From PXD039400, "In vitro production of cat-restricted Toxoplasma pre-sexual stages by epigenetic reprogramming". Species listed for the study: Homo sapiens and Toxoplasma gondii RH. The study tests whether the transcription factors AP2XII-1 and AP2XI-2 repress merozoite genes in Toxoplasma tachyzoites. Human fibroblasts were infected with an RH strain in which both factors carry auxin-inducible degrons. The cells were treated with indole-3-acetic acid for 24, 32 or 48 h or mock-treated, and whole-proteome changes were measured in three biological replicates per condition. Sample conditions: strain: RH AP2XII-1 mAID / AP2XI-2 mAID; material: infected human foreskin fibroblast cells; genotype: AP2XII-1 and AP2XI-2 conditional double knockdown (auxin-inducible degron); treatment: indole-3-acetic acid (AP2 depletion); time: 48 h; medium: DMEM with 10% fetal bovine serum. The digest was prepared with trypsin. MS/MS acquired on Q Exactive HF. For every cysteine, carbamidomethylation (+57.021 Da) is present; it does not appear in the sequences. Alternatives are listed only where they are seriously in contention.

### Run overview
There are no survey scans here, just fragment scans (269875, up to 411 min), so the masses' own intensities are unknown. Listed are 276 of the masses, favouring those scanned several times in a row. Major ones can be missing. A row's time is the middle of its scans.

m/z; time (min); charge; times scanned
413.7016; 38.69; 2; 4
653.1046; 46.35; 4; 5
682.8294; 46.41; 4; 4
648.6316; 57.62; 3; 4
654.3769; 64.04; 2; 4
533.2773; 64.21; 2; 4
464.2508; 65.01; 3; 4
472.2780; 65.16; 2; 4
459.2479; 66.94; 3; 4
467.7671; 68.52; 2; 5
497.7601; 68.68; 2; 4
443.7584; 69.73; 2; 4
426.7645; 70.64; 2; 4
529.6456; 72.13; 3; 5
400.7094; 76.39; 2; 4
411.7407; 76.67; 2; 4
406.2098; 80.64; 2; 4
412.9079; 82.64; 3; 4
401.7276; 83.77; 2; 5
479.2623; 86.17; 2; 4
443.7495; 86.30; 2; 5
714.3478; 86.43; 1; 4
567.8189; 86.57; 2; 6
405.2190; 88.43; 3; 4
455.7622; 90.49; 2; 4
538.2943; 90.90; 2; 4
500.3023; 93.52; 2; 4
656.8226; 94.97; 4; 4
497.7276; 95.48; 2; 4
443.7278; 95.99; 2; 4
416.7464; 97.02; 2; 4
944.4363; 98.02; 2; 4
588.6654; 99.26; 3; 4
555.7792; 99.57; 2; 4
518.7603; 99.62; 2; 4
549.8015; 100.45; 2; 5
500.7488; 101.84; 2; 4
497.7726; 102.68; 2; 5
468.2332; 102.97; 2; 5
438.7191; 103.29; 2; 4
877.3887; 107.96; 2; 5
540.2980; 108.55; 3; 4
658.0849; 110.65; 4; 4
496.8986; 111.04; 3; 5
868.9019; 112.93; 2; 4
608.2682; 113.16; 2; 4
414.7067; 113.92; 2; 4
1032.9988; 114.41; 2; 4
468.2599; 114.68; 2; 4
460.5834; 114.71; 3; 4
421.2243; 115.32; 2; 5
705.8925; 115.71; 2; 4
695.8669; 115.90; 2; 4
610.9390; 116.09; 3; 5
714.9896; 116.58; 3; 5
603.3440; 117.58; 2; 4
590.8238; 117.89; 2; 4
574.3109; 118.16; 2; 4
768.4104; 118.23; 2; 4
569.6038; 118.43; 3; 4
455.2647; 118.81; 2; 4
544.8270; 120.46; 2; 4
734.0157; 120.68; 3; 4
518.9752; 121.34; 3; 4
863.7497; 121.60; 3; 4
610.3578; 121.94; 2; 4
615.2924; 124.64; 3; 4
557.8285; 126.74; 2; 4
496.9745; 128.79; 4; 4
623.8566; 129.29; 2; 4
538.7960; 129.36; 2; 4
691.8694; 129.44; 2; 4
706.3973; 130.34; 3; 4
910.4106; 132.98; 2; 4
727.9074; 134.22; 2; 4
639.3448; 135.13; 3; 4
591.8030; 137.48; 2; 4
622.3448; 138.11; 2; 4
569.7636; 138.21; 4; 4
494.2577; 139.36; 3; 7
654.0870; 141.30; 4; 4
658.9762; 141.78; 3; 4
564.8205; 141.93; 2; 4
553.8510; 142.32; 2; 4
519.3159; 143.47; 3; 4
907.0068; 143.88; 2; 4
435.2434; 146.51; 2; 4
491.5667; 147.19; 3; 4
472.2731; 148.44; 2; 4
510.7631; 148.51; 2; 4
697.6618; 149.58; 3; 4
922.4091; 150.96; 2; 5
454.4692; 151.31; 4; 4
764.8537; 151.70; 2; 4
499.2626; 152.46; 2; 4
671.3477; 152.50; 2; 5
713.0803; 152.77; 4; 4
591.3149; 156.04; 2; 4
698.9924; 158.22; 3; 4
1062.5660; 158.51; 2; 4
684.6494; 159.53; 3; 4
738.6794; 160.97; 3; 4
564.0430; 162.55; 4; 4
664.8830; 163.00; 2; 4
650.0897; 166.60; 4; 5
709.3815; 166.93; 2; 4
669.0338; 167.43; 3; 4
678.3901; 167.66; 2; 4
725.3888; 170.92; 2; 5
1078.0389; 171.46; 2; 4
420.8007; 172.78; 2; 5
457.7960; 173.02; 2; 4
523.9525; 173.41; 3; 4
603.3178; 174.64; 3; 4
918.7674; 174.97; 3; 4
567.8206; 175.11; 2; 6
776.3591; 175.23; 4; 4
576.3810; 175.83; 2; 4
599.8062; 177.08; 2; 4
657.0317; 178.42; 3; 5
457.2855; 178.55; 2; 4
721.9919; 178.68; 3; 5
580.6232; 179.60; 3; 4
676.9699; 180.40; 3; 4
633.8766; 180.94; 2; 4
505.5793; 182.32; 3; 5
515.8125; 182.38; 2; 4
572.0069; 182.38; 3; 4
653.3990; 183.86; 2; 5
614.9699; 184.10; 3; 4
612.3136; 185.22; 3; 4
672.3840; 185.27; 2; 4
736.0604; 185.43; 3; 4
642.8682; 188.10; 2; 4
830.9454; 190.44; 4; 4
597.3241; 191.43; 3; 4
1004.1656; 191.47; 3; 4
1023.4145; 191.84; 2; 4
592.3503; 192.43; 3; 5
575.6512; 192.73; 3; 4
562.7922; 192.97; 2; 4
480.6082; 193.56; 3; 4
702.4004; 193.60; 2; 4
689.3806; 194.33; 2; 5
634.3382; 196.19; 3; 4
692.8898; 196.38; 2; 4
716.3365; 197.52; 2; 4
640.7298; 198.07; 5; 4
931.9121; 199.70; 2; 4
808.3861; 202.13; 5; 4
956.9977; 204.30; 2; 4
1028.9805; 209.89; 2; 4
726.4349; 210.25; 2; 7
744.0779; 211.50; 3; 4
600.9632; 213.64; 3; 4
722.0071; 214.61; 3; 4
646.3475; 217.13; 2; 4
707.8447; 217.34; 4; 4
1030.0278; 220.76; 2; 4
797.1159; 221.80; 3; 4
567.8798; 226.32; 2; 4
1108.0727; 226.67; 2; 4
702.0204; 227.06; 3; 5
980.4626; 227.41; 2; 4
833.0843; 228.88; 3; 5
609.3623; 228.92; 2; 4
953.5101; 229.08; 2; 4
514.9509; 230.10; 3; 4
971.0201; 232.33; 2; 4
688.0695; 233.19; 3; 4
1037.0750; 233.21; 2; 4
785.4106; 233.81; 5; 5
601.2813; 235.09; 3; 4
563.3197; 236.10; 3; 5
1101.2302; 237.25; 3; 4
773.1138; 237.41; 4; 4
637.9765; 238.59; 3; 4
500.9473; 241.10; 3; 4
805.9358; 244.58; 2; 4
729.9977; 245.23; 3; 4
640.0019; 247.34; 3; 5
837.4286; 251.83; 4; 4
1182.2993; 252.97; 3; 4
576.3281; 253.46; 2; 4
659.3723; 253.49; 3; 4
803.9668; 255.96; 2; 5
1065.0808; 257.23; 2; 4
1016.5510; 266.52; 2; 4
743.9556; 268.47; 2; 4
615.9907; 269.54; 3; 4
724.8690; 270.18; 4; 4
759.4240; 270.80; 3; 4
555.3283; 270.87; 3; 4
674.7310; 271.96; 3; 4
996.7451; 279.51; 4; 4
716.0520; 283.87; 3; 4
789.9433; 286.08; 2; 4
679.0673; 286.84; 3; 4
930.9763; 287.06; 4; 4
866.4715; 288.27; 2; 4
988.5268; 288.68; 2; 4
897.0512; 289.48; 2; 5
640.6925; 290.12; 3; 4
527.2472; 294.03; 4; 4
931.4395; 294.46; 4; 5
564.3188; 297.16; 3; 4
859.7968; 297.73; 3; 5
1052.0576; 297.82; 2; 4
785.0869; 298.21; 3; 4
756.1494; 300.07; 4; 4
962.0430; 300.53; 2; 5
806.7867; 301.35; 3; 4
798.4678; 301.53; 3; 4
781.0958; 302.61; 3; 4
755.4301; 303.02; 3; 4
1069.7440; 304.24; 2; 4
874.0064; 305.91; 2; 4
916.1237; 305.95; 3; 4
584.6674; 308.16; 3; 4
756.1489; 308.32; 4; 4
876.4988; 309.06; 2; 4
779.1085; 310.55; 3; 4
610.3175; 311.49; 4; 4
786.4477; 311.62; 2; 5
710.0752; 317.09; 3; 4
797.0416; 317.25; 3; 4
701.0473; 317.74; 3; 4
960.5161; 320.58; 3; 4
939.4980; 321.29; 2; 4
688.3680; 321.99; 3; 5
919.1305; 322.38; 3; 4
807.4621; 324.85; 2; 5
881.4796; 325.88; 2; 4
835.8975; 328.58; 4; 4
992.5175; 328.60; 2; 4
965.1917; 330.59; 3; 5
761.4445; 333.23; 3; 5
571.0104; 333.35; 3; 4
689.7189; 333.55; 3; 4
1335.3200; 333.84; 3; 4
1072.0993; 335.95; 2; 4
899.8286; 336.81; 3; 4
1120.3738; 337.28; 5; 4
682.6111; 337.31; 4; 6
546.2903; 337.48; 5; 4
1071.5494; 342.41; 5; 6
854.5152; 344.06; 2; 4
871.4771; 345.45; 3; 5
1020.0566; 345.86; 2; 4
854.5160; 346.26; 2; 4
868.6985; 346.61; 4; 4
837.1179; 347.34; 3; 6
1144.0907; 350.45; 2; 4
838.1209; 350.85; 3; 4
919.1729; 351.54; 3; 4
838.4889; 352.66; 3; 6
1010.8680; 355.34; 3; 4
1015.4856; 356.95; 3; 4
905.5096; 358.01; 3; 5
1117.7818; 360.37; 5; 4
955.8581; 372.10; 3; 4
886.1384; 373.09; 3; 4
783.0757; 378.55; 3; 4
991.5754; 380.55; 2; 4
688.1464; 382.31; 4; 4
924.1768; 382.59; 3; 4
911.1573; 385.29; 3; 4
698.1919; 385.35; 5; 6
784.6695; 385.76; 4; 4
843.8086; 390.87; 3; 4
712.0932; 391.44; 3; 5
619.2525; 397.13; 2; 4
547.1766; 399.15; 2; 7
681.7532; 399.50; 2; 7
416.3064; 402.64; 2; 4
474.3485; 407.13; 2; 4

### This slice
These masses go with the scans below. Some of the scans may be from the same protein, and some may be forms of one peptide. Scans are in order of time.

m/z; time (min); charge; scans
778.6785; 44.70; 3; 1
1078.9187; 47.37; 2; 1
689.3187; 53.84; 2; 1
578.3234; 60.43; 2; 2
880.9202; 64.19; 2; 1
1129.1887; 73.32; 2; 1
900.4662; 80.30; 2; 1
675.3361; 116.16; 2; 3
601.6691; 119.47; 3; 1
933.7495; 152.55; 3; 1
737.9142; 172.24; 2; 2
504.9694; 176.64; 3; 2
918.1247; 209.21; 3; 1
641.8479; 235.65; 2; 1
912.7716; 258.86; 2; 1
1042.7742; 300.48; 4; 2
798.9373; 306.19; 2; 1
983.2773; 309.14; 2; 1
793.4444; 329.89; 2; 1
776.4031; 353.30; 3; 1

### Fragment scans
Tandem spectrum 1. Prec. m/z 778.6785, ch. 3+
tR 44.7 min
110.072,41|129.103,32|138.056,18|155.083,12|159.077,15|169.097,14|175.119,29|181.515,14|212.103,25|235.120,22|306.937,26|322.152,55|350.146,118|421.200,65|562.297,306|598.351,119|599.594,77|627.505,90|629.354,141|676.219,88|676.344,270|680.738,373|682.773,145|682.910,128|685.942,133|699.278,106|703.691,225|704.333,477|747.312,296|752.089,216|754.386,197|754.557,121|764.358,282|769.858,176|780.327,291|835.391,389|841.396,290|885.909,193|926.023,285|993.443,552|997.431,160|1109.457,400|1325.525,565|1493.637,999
Ions assigned:
1493.637,y15
1325.525,y13
704.333,b7
1109.457,y11
835.391,y9
562.297,y6
747.312,y15^2
841.396,b8
764.358,y8
676.344,a7
350.146,b3
421.200,b8^2
322.152,a3
110.072,immonium H
175.119,y1
235.120,int HP
159.077,int AS
169.097,int PA
Candidate: (pyro)-QTHPSVAHPASENCASDSAAASR (90%)

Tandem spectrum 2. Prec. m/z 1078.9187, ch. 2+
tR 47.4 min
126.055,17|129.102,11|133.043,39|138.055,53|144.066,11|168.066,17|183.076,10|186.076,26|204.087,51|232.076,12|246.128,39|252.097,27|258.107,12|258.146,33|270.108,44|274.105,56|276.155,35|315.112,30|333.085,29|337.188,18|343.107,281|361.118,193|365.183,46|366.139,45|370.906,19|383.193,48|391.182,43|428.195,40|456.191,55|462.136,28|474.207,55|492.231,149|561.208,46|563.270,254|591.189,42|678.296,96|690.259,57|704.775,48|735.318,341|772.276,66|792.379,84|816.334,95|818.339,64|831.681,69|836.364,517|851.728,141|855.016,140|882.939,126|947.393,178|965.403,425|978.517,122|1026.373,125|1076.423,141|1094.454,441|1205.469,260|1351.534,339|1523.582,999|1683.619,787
Ions assigned:
1523.582,y14
1683.619,y15
836.364,y8
1094.454,y10
965.403,y9
735.318,y7
1351.534,y12
343.107,b3-H2O
1205.469,y11-NH3
563.270,y5
361.118,b3
947.393,y9-H2O
492.231,y4
1076.423,y10-H2O
678.296,y6
818.339,y8-H2O
274.105,int TGD
474.207,b4
456.191,b4-H2O
391.182,y3
133.043,immonium C(cam)
276.155,y2
258.146,y2-H2O
333.085,int CGD
232.076,int AC
258.107,int EQ
129.102,y1-H2O
183.076,b2-H2O
Candidate: EACICGDEQEETGDATDEK (99%)

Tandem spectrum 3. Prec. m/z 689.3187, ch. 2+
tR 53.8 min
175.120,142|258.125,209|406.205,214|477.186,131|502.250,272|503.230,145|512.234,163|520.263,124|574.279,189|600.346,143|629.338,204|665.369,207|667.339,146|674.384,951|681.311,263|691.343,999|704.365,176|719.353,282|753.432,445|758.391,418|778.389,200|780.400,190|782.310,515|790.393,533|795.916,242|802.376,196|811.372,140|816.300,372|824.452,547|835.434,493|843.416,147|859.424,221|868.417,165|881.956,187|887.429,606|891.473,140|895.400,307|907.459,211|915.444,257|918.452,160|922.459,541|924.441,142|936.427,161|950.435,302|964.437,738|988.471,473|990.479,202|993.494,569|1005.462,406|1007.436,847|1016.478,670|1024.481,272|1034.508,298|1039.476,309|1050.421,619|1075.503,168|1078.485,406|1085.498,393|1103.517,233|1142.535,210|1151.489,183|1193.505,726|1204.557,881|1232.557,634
Ions assigned:
1007.436,y9
1193.505,y11
790.393,y7
1078.485,y10
950.435,y8
719.353,y6
175.120,y1
Candidate: AIDAGCASCSPLR (90%)

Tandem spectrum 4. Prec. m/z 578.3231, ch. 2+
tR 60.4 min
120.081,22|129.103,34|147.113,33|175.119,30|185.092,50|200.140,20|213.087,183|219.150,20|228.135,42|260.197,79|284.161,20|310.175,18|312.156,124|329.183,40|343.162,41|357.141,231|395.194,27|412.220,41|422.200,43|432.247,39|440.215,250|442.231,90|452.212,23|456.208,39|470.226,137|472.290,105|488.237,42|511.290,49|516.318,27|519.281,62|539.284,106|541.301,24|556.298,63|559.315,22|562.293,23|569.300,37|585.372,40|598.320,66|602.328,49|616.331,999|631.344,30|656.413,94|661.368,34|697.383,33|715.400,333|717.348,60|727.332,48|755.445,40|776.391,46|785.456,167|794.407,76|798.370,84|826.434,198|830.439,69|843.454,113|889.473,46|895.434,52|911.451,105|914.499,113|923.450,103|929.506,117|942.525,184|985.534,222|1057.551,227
Ions assigned:
985.534,y9
785.456,y7
914.499,y8
472.290,y4
656.413,y6
585.372,y5
175.119,y1
Candidate: AVAEEAIPTVR (90%)

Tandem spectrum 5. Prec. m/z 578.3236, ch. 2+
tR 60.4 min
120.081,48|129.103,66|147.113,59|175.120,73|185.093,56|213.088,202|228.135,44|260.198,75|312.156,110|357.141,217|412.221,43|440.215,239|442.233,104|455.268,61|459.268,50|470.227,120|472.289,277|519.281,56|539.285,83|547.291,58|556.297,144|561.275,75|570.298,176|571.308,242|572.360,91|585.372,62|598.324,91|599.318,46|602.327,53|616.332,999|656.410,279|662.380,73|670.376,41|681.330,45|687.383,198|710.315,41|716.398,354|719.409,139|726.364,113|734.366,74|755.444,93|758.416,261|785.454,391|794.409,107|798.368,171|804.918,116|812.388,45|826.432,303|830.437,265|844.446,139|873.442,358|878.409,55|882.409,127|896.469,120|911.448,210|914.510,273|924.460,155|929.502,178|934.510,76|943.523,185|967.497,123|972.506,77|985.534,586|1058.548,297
The same precursor as scan 4 and at about the same time. Shared peaks include scan 4's y1, y4, y5, y6, y7 and y9.
Ions assigned:
985.534,y9
785.454,y7
656.410,y6
472.289,y4
175.120,y1
585.372,y5
455.268,y4-NH3
Candidate: AVAEEAIPTVR (99%)

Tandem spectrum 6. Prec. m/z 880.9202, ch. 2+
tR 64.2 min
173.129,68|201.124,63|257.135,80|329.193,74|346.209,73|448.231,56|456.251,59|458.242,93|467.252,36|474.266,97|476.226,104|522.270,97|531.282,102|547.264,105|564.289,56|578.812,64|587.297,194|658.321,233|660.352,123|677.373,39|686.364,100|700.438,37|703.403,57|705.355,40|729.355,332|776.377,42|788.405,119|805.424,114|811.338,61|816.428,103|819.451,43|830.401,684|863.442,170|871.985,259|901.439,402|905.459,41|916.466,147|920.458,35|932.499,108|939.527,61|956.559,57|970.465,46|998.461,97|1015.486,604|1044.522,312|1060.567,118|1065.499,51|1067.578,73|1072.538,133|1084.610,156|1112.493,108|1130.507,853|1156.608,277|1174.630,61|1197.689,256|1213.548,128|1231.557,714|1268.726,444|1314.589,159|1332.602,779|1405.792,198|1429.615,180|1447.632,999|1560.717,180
Ions assigned:
1447.632,y14
1130.507,y11
1332.602,y13
1231.557,y12
830.401,y8
1015.486,y10
901.439,y9
729.355,y7
658.321,y6
1429.615,y14-H2O
1560.717,y15
1314.589,y13-H2O
1213.548,y12-H2O
1112.493,y11-H2O
998.461,y10-NH3
458.242,y4
329.193,y3
173.129,a2
201.124,b2
Candidate: SLLDTTDNATAAEEGPR (99%)
Probable co-eluting peptide: QQVHALQQQLLQAQK, 2+, precursor 881.00. Ions: y3 346.209, y4 474.266, b5 564.289, b6 677.373, y6 700.438, y8 956.559, y9 1084.610, b10 1174.630, y11 1268.726, y12 1405.792

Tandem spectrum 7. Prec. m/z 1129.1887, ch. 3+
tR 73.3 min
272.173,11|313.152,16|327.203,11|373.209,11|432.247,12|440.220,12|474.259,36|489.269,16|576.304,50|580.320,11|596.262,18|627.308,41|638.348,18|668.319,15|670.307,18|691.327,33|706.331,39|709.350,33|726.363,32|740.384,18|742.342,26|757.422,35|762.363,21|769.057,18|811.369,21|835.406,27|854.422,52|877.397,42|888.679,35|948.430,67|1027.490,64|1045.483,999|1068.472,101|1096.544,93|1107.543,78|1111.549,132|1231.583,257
Ions assigned: none made
Candidate: none found

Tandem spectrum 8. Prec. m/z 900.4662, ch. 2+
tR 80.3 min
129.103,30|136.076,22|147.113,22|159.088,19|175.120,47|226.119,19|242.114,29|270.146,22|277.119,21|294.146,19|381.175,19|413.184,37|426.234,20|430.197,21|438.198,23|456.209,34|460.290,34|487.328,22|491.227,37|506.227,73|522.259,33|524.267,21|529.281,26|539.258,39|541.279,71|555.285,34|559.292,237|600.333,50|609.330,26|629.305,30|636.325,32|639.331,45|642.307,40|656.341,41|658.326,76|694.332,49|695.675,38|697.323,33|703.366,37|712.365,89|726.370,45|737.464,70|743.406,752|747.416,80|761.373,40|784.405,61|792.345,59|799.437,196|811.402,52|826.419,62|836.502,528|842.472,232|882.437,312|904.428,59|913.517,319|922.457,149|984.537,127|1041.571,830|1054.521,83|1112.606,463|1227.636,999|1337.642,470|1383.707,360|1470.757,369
Ions assigned:
1227.636,y13
1041.571,y11
743.406,y7
1112.606,y12
1470.757,y16
1383.707,y15
913.517,y9
842.472,y8
984.537,y10
175.120,y1
726.370,y7-NH3
460.290,y4
555.285,b6-H2O
456.209,b5-H2O
Candidate: ETVSGVDAGAAVPGELATR (99%)

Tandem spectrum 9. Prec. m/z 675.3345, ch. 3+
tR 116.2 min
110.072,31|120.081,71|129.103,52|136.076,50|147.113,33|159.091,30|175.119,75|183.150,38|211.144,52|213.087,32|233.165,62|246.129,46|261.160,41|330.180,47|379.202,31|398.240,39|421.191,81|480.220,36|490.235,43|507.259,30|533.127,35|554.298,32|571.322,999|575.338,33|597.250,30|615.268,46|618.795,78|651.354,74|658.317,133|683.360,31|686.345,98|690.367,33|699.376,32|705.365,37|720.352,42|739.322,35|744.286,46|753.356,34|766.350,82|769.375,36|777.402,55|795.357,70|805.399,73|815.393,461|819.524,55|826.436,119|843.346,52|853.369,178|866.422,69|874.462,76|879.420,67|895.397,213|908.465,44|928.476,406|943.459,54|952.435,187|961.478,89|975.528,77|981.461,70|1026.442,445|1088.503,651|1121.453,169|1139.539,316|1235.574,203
Ions assigned: none made
Candidate: none found
Several fragments fit a peptide of similar m/z: TEEIHENVISPSDLSDIK, 3+, precursor 676.01. Ions: y1 147.113, y5 575.338, y6 690.367, b6 739.322, y7 777.402, b7 853.369, b8 952.435, y9 961.478

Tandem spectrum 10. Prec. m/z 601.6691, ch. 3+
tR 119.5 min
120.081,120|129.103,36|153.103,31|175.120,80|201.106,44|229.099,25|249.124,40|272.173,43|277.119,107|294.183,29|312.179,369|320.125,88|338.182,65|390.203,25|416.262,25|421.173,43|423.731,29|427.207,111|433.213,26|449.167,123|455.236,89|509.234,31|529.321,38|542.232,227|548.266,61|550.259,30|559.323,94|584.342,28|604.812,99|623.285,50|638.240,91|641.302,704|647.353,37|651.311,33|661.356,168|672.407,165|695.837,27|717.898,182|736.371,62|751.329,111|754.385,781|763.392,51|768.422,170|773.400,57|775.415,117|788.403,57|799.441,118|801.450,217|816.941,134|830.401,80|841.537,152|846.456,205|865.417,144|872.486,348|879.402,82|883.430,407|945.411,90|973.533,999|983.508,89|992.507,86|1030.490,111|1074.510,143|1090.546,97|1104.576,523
Ions assigned:
717.898,y13^2
768.422,y14^2
661.356,y12^2
816.941,y15^2
604.812,y11^2
455.236,y8^2
175.120,y1
548.266,y10^2
272.173,y2
529.321,y4
153.103,b2-H2O
Candidate: GIPTLLLADAHGDTRPR (90%)

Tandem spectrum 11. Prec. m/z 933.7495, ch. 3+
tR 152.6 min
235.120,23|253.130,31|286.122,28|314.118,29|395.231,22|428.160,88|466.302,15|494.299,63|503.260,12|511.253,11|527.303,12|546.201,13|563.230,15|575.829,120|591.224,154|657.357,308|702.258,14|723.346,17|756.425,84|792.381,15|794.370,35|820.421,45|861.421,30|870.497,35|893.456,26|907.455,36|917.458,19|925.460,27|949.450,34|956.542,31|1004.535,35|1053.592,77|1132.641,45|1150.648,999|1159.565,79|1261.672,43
Ions assigned: none made
Candidate: no reliable match

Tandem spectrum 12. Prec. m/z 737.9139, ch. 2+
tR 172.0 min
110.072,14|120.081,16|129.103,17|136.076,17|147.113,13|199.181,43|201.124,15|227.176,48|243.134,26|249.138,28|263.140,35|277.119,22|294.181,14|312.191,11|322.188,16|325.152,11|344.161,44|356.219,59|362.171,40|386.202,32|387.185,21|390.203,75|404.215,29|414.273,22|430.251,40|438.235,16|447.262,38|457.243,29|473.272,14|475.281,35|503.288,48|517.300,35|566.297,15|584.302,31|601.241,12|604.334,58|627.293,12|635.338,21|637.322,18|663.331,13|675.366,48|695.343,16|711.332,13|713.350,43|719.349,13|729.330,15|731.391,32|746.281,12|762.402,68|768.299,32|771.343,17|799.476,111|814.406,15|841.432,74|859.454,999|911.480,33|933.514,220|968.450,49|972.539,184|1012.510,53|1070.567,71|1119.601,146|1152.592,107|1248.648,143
Ions assigned:
859.454,y8
972.539,y9
1119.601,y10
1248.648,y11
390.203,int LEF
762.402,y7
356.219,b3
604.334,y5
503.288,b4
227.176,b2
675.366,y6
199.181,a2
517.300,y4
386.202,y3-H2O
584.302,int PSASLQ
404.215,y3
243.134,int LE
277.119,int EF
387.185,y3-NH3
129.103,y1-H2O
120.081,immonium F
201.124,int SL
147.113,y1
Candidate: ILEFLPSASLQEK (99%)

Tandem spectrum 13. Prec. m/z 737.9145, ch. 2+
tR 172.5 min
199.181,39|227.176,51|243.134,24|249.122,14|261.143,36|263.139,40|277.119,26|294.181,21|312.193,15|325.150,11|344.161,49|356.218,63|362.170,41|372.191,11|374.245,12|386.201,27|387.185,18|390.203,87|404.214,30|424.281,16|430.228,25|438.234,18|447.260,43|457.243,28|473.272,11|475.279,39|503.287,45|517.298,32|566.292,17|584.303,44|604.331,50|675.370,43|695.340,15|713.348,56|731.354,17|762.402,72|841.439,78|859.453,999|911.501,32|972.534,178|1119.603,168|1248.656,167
Same precursor as scan 12. Shared peaks include scan 12's y4, y5, y6, y7, y8, y9, y10 and y11.
Ions assigned:
859.453,y8
972.534,y9
1119.603,y10
1248.656,y11
390.203,int LEF
841.439,y8-H2O
762.402,y7
356.218,b3
227.176,b2
604.331,y5
503.287,b4
584.303,int PSASLQ
675.370,y6
199.181,a2
517.298,y4
404.214,y3
386.201,y3-H2O
277.119,int EF
430.228,y8^2
243.134,int LE
387.185,y3-NH3
249.122,int EF-CO
372.191,int LEF-H2O
Candidate: ILEFLPSASLQEK (99%)

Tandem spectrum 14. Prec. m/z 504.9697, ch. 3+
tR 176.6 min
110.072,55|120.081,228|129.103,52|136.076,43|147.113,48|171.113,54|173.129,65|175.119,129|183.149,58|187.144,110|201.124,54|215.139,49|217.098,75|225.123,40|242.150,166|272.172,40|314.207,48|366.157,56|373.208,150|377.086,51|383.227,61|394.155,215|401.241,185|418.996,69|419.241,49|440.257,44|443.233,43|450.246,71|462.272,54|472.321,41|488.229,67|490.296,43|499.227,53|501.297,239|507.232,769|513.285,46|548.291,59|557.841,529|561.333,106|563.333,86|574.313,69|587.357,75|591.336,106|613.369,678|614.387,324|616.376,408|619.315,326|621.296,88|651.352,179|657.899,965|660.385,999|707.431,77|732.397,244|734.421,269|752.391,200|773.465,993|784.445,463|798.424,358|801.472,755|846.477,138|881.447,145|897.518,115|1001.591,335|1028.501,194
Ions assigned:
657.899,y11^2
801.472,y6
557.841,y9^2
784.445,y6-NH3
1001.591,y8
614.387,y10^2
501.297,y8^2
401.241,y6^2
175.119,y1
591.336,y4
574.313,y4-NH3
171.113,a2
314.207,int SLI
136.076,immonium Y
272.172,y2
Candidate: TPSLISLPLYRPR (99%)

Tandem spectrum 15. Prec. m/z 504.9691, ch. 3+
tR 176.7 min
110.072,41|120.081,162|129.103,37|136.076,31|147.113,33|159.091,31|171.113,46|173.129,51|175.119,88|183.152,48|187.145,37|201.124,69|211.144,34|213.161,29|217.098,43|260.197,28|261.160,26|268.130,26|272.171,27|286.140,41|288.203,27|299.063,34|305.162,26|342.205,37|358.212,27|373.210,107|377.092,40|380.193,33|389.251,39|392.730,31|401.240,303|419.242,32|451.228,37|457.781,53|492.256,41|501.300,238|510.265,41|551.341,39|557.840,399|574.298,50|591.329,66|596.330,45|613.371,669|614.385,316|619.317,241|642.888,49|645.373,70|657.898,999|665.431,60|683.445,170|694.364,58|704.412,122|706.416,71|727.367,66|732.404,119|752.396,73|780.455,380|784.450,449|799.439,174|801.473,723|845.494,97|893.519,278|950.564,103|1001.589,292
Same precursor as scan 14 and at about the same time. The peaks in common include that scan's y4, y6, y6^2, y8, y8^2, y9^2, y10^2 and y11^2.
Ions assigned:
657.898,y11^2
801.473,y6
784.450,y6-NH3
557.840,y9^2
614.385,y10^2
401.240,y6^2
1001.589,y8
501.300,y8^2
704.412,y5
175.119,y1
706.416,y12^2
201.124,int SL
591.329,y4
457.781,y7^2
173.129,int SL-CO
171.113,a2
286.140,b3
211.144,int LP
136.076,immonium Y
392.730,y6-NH3^2
272.171,y2
268.130,b3-H2O
Candidate: TPSLISLPLYRPR (99%)

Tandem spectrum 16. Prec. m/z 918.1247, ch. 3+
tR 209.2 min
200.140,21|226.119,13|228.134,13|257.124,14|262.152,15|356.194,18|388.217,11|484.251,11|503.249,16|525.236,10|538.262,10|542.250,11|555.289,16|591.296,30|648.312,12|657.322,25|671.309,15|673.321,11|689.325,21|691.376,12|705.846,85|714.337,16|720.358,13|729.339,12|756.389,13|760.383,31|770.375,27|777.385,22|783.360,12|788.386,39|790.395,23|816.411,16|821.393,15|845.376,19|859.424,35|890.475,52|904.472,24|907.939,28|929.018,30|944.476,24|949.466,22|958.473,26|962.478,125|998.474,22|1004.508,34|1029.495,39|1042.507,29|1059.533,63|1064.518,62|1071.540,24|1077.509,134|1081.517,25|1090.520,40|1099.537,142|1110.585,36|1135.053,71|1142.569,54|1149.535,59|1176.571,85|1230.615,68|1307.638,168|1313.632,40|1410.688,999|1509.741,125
Ions assigned:
1410.688,y12
1099.537,y20^2
1077.509,y9
962.478,y8
1509.741,y13
705.846,y12^2
1176.571,y10
1135.053,y21^2
1313.632,y11
1090.520,y20-H2O^2
1042.507,y19-NH3^2
907.939,y16^2
657.322,y11^2
1081.517,b20^2
944.476,y8-H2O
200.140,a2
356.194,b3
555.289,b5
262.152,y2
257.124,int QQ
226.119,int PQ
228.134,b2
720.358,y6
648.312,y11-H2O^2
484.251,b4
538.262,b5-NH3
Candidate: NIQQAPQSASAFVPHVDLEELTDSR (99%)

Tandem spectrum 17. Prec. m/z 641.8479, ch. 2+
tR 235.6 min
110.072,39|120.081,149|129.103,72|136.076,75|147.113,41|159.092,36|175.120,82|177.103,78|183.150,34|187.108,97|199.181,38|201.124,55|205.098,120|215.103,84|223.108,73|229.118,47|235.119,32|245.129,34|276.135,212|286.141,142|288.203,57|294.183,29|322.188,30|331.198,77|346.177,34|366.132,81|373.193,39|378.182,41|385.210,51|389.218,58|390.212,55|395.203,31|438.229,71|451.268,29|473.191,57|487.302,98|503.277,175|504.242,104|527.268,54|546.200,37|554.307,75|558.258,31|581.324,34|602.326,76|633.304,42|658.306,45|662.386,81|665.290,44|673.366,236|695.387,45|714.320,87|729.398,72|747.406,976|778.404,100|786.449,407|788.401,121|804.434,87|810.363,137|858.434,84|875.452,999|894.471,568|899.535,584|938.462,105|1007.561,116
Ions assigned:
747.406,y7
894.471,y8
276.135,b3
503.277,y5
120.081,immonium F
205.098,b2
1007.561,y9
504.242,int PFTAS
177.103,a2
331.198,y3
129.103,y1-H2O
729.398,y7-H2O
389.218,b4
385.210,y4-NH3
147.113,y1
346.177,int PFT
Candidate: GFALFPFTASPK (99%)

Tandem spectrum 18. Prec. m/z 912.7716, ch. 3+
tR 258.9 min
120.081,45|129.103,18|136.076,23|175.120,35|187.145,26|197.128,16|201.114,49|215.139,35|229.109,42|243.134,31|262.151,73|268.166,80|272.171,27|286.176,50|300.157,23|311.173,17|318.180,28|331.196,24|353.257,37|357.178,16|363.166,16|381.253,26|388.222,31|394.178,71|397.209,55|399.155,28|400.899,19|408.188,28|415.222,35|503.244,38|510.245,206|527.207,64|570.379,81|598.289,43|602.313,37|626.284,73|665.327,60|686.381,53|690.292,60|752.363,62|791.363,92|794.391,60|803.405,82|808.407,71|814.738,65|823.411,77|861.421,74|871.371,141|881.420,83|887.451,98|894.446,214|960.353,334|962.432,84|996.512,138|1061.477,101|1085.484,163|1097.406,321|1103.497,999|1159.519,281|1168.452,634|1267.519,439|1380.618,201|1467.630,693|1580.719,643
Ions assigned:
1103.497,y19^2
1467.630,y12
1580.719,y13
1168.452,y9
1267.519,y10
960.353,y7
1097.406,y8
268.166,b3-H2O
262.151,y2
527.207,int PADDQ
286.176,b3
175.120,y1
215.139,int TL
243.134,int LE
187.145,int TL-CO
381.253,b4-H2O
136.076,immonium Y
197.128,int TL-H2O
Candidate: LATLEPADDQVLSLVAHCYEMDSR selected as M+3 (90%)

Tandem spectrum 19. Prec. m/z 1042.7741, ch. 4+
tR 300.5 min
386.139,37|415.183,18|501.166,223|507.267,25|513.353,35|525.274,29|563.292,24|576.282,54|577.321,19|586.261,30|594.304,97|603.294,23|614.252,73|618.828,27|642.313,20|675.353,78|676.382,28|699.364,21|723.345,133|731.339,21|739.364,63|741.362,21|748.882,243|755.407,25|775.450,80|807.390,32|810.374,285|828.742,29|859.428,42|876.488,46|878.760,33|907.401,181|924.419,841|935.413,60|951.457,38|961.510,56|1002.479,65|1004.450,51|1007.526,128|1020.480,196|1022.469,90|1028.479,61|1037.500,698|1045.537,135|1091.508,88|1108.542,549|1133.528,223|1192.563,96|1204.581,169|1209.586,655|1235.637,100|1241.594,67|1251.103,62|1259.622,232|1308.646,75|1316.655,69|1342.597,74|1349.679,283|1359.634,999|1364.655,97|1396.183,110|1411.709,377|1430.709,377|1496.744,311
Ions assigned:
924.419,y8
1037.500,y9
1209.586,y11
1108.542,y10
1430.709,b27^2
1496.744,b14
810.374,y7
1349.679,b13
748.882,b14^2
1259.622,b23^2
1020.480,y9-NH3
907.401,y8-NH3
723.345,y6
1007.526,b10
1235.637,b12
594.304,y5
1192.563,y11-NH3
1091.508,y10-NH3
775.450,b8
675.353,b13^2
1308.646,y12
1251.103,b23-NH3^2
961.510,b18^2
576.282,y5-H2O
876.488,b9
676.382,b7
507.267,y4
563.292,int PTNLH
577.321,b6
Candidate: AALPSHVVTMLDNFPTNLHPM(ox)SQLSAAVTALNSESNFAR (99%)

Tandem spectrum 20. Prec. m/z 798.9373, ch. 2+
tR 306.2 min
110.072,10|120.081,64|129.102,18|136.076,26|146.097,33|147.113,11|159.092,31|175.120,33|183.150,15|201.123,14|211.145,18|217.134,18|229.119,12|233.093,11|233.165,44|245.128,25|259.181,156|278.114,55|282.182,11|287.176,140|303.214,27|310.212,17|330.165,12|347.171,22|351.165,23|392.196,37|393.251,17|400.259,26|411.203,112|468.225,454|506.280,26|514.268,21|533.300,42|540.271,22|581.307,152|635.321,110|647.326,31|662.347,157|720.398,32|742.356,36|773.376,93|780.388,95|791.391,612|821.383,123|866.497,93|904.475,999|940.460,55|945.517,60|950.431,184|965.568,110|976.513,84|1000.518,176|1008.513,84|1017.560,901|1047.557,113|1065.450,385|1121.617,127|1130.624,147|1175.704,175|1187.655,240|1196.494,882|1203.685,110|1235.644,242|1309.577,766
Ions assigned:
904.475,y8
1017.560,y9
1175.704,b10
201.123,b2
110.072,immonium H
Candidate: TVHELIRGLRM(ox)QGA (30%) or something unlisted (70%)

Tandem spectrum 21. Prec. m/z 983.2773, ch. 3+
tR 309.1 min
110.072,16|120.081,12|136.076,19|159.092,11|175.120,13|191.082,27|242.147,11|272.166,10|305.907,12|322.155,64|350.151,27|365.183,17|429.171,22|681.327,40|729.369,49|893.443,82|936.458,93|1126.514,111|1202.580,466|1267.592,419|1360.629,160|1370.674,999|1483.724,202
Ions assigned: none made
Candidate: no confident match

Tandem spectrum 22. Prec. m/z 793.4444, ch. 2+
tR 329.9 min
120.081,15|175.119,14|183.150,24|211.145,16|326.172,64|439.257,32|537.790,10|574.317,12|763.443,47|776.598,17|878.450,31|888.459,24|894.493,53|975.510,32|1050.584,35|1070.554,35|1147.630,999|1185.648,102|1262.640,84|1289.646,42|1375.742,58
Ions assigned:
1147.630,y10
1262.640,y11
326.172,int PLD
1375.742,y12
894.493,y7
763.443,y6
1050.584,y9
439.257,b4
183.150,a2
211.145,b2
120.081,immonium F
175.119,y1
574.317,y10^2
Candidate: LPLDPGVMFQLLSR (99%)

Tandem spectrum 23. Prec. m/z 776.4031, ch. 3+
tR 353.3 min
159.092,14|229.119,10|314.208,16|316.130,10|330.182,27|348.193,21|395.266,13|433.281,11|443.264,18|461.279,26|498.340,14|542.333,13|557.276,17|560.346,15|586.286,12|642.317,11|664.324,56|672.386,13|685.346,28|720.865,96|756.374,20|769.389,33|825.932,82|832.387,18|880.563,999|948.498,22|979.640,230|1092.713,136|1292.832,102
Ions assigned:
720.865,b13^2
825.932,b15^2
664.324,b12^2
769.389,b14^2
685.346,b7
159.092,immonium W
586.286,b6
229.119,y2-H2O
Candidate: KDDAGVVFFPHNLPLPFWEV (90%)

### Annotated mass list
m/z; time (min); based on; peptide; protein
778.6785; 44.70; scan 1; (pyro)-QTHPSVAHPASENCASDSAAASR; nicotinamidase (B9QPH4)
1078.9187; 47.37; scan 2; EACICGDEQEETGDATDEK; nicotinamidase (B9QPH4)
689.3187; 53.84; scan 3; AIDAGCASCSPLR; Phosphodiesterase (A0A125YIV1)
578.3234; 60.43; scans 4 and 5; AVAEEAIPTVR; nicotinamidase (B9QPH4)
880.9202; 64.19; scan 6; SLLDTTDNATAAEEGPR; nicotinamidase (B9QPH4)
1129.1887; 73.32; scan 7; unlabelled; -
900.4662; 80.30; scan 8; ETVSGVDAGAAVPGELATR; Phosphodiesterase (A0A125YIV1)
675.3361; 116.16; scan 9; unlabelled; -
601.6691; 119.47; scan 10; GIPTLLLADAHGDTRPR; Uncharacterized protein (V4Z739)
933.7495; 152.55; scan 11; unlabelled; -
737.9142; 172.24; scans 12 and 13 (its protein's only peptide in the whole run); ILEFLPSASLQEK; SAG-related sequence SRS22I (A0A7J6K9V6) (rests on one peptide)
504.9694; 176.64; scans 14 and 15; TPSLISLPLYRPR; Uncharacterized protein (V4Z739)
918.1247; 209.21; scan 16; NIQQAPQSASAFVPHVDLEELTDSR; Uncharacterized protein (V4Z739)
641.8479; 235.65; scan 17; GFALFPFTASPK; Uncharacterized protein (V4Z739)
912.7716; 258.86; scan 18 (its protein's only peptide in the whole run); LATLEPADDQVLSLVAHCYEMDSR selected as M+3; TPR domain-containing protein (B6KV47) (rests on one peptide)
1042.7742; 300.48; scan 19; AALPSHVVTMLDNFPTNLHPM(ox)SQLSAAVTALNSESNFAR; CS
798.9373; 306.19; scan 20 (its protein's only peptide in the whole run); TVHELIRGLRM(ox)QGA (only a guess); PFN3, if the peptide is right (rests on one peptide)
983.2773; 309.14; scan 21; unlabelled; -
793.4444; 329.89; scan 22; LPLDPGVMFQLLSR; Uncharacterized protein (V4Z739)
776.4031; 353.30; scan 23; KDDAGVVFFPHNLPLPFWEV; Uncharacterized protein (V4Z739)

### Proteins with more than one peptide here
- Scans 1, 2, 4, 5 and 6: 4 peptides of nicotinamidase (BN1205_088760, B9QPH4, Toxoplasma gondii). These scans cover residues 190-212, 222-238, 343-361 and 558-568 of its 589 residues.
- Scans 3 and 8: 2 peptides of Phosphodiesterase (BN1205_014900, A0A125YIV1, Toxoplasma gondii). These scans cover residues 874-886 and 1006-1024 of its 2238 residues.
- Scans 10, 14, 15, 16, 17, 22 and 23: 6 peptides of Uncharacterized protein (BN1205_010920, V4Z739, Toxoplasma gondii). These scans cover residues 42-54, 311-327, 601-612, 643-656, 844-868 and 1120-1139 of its 1139 residues.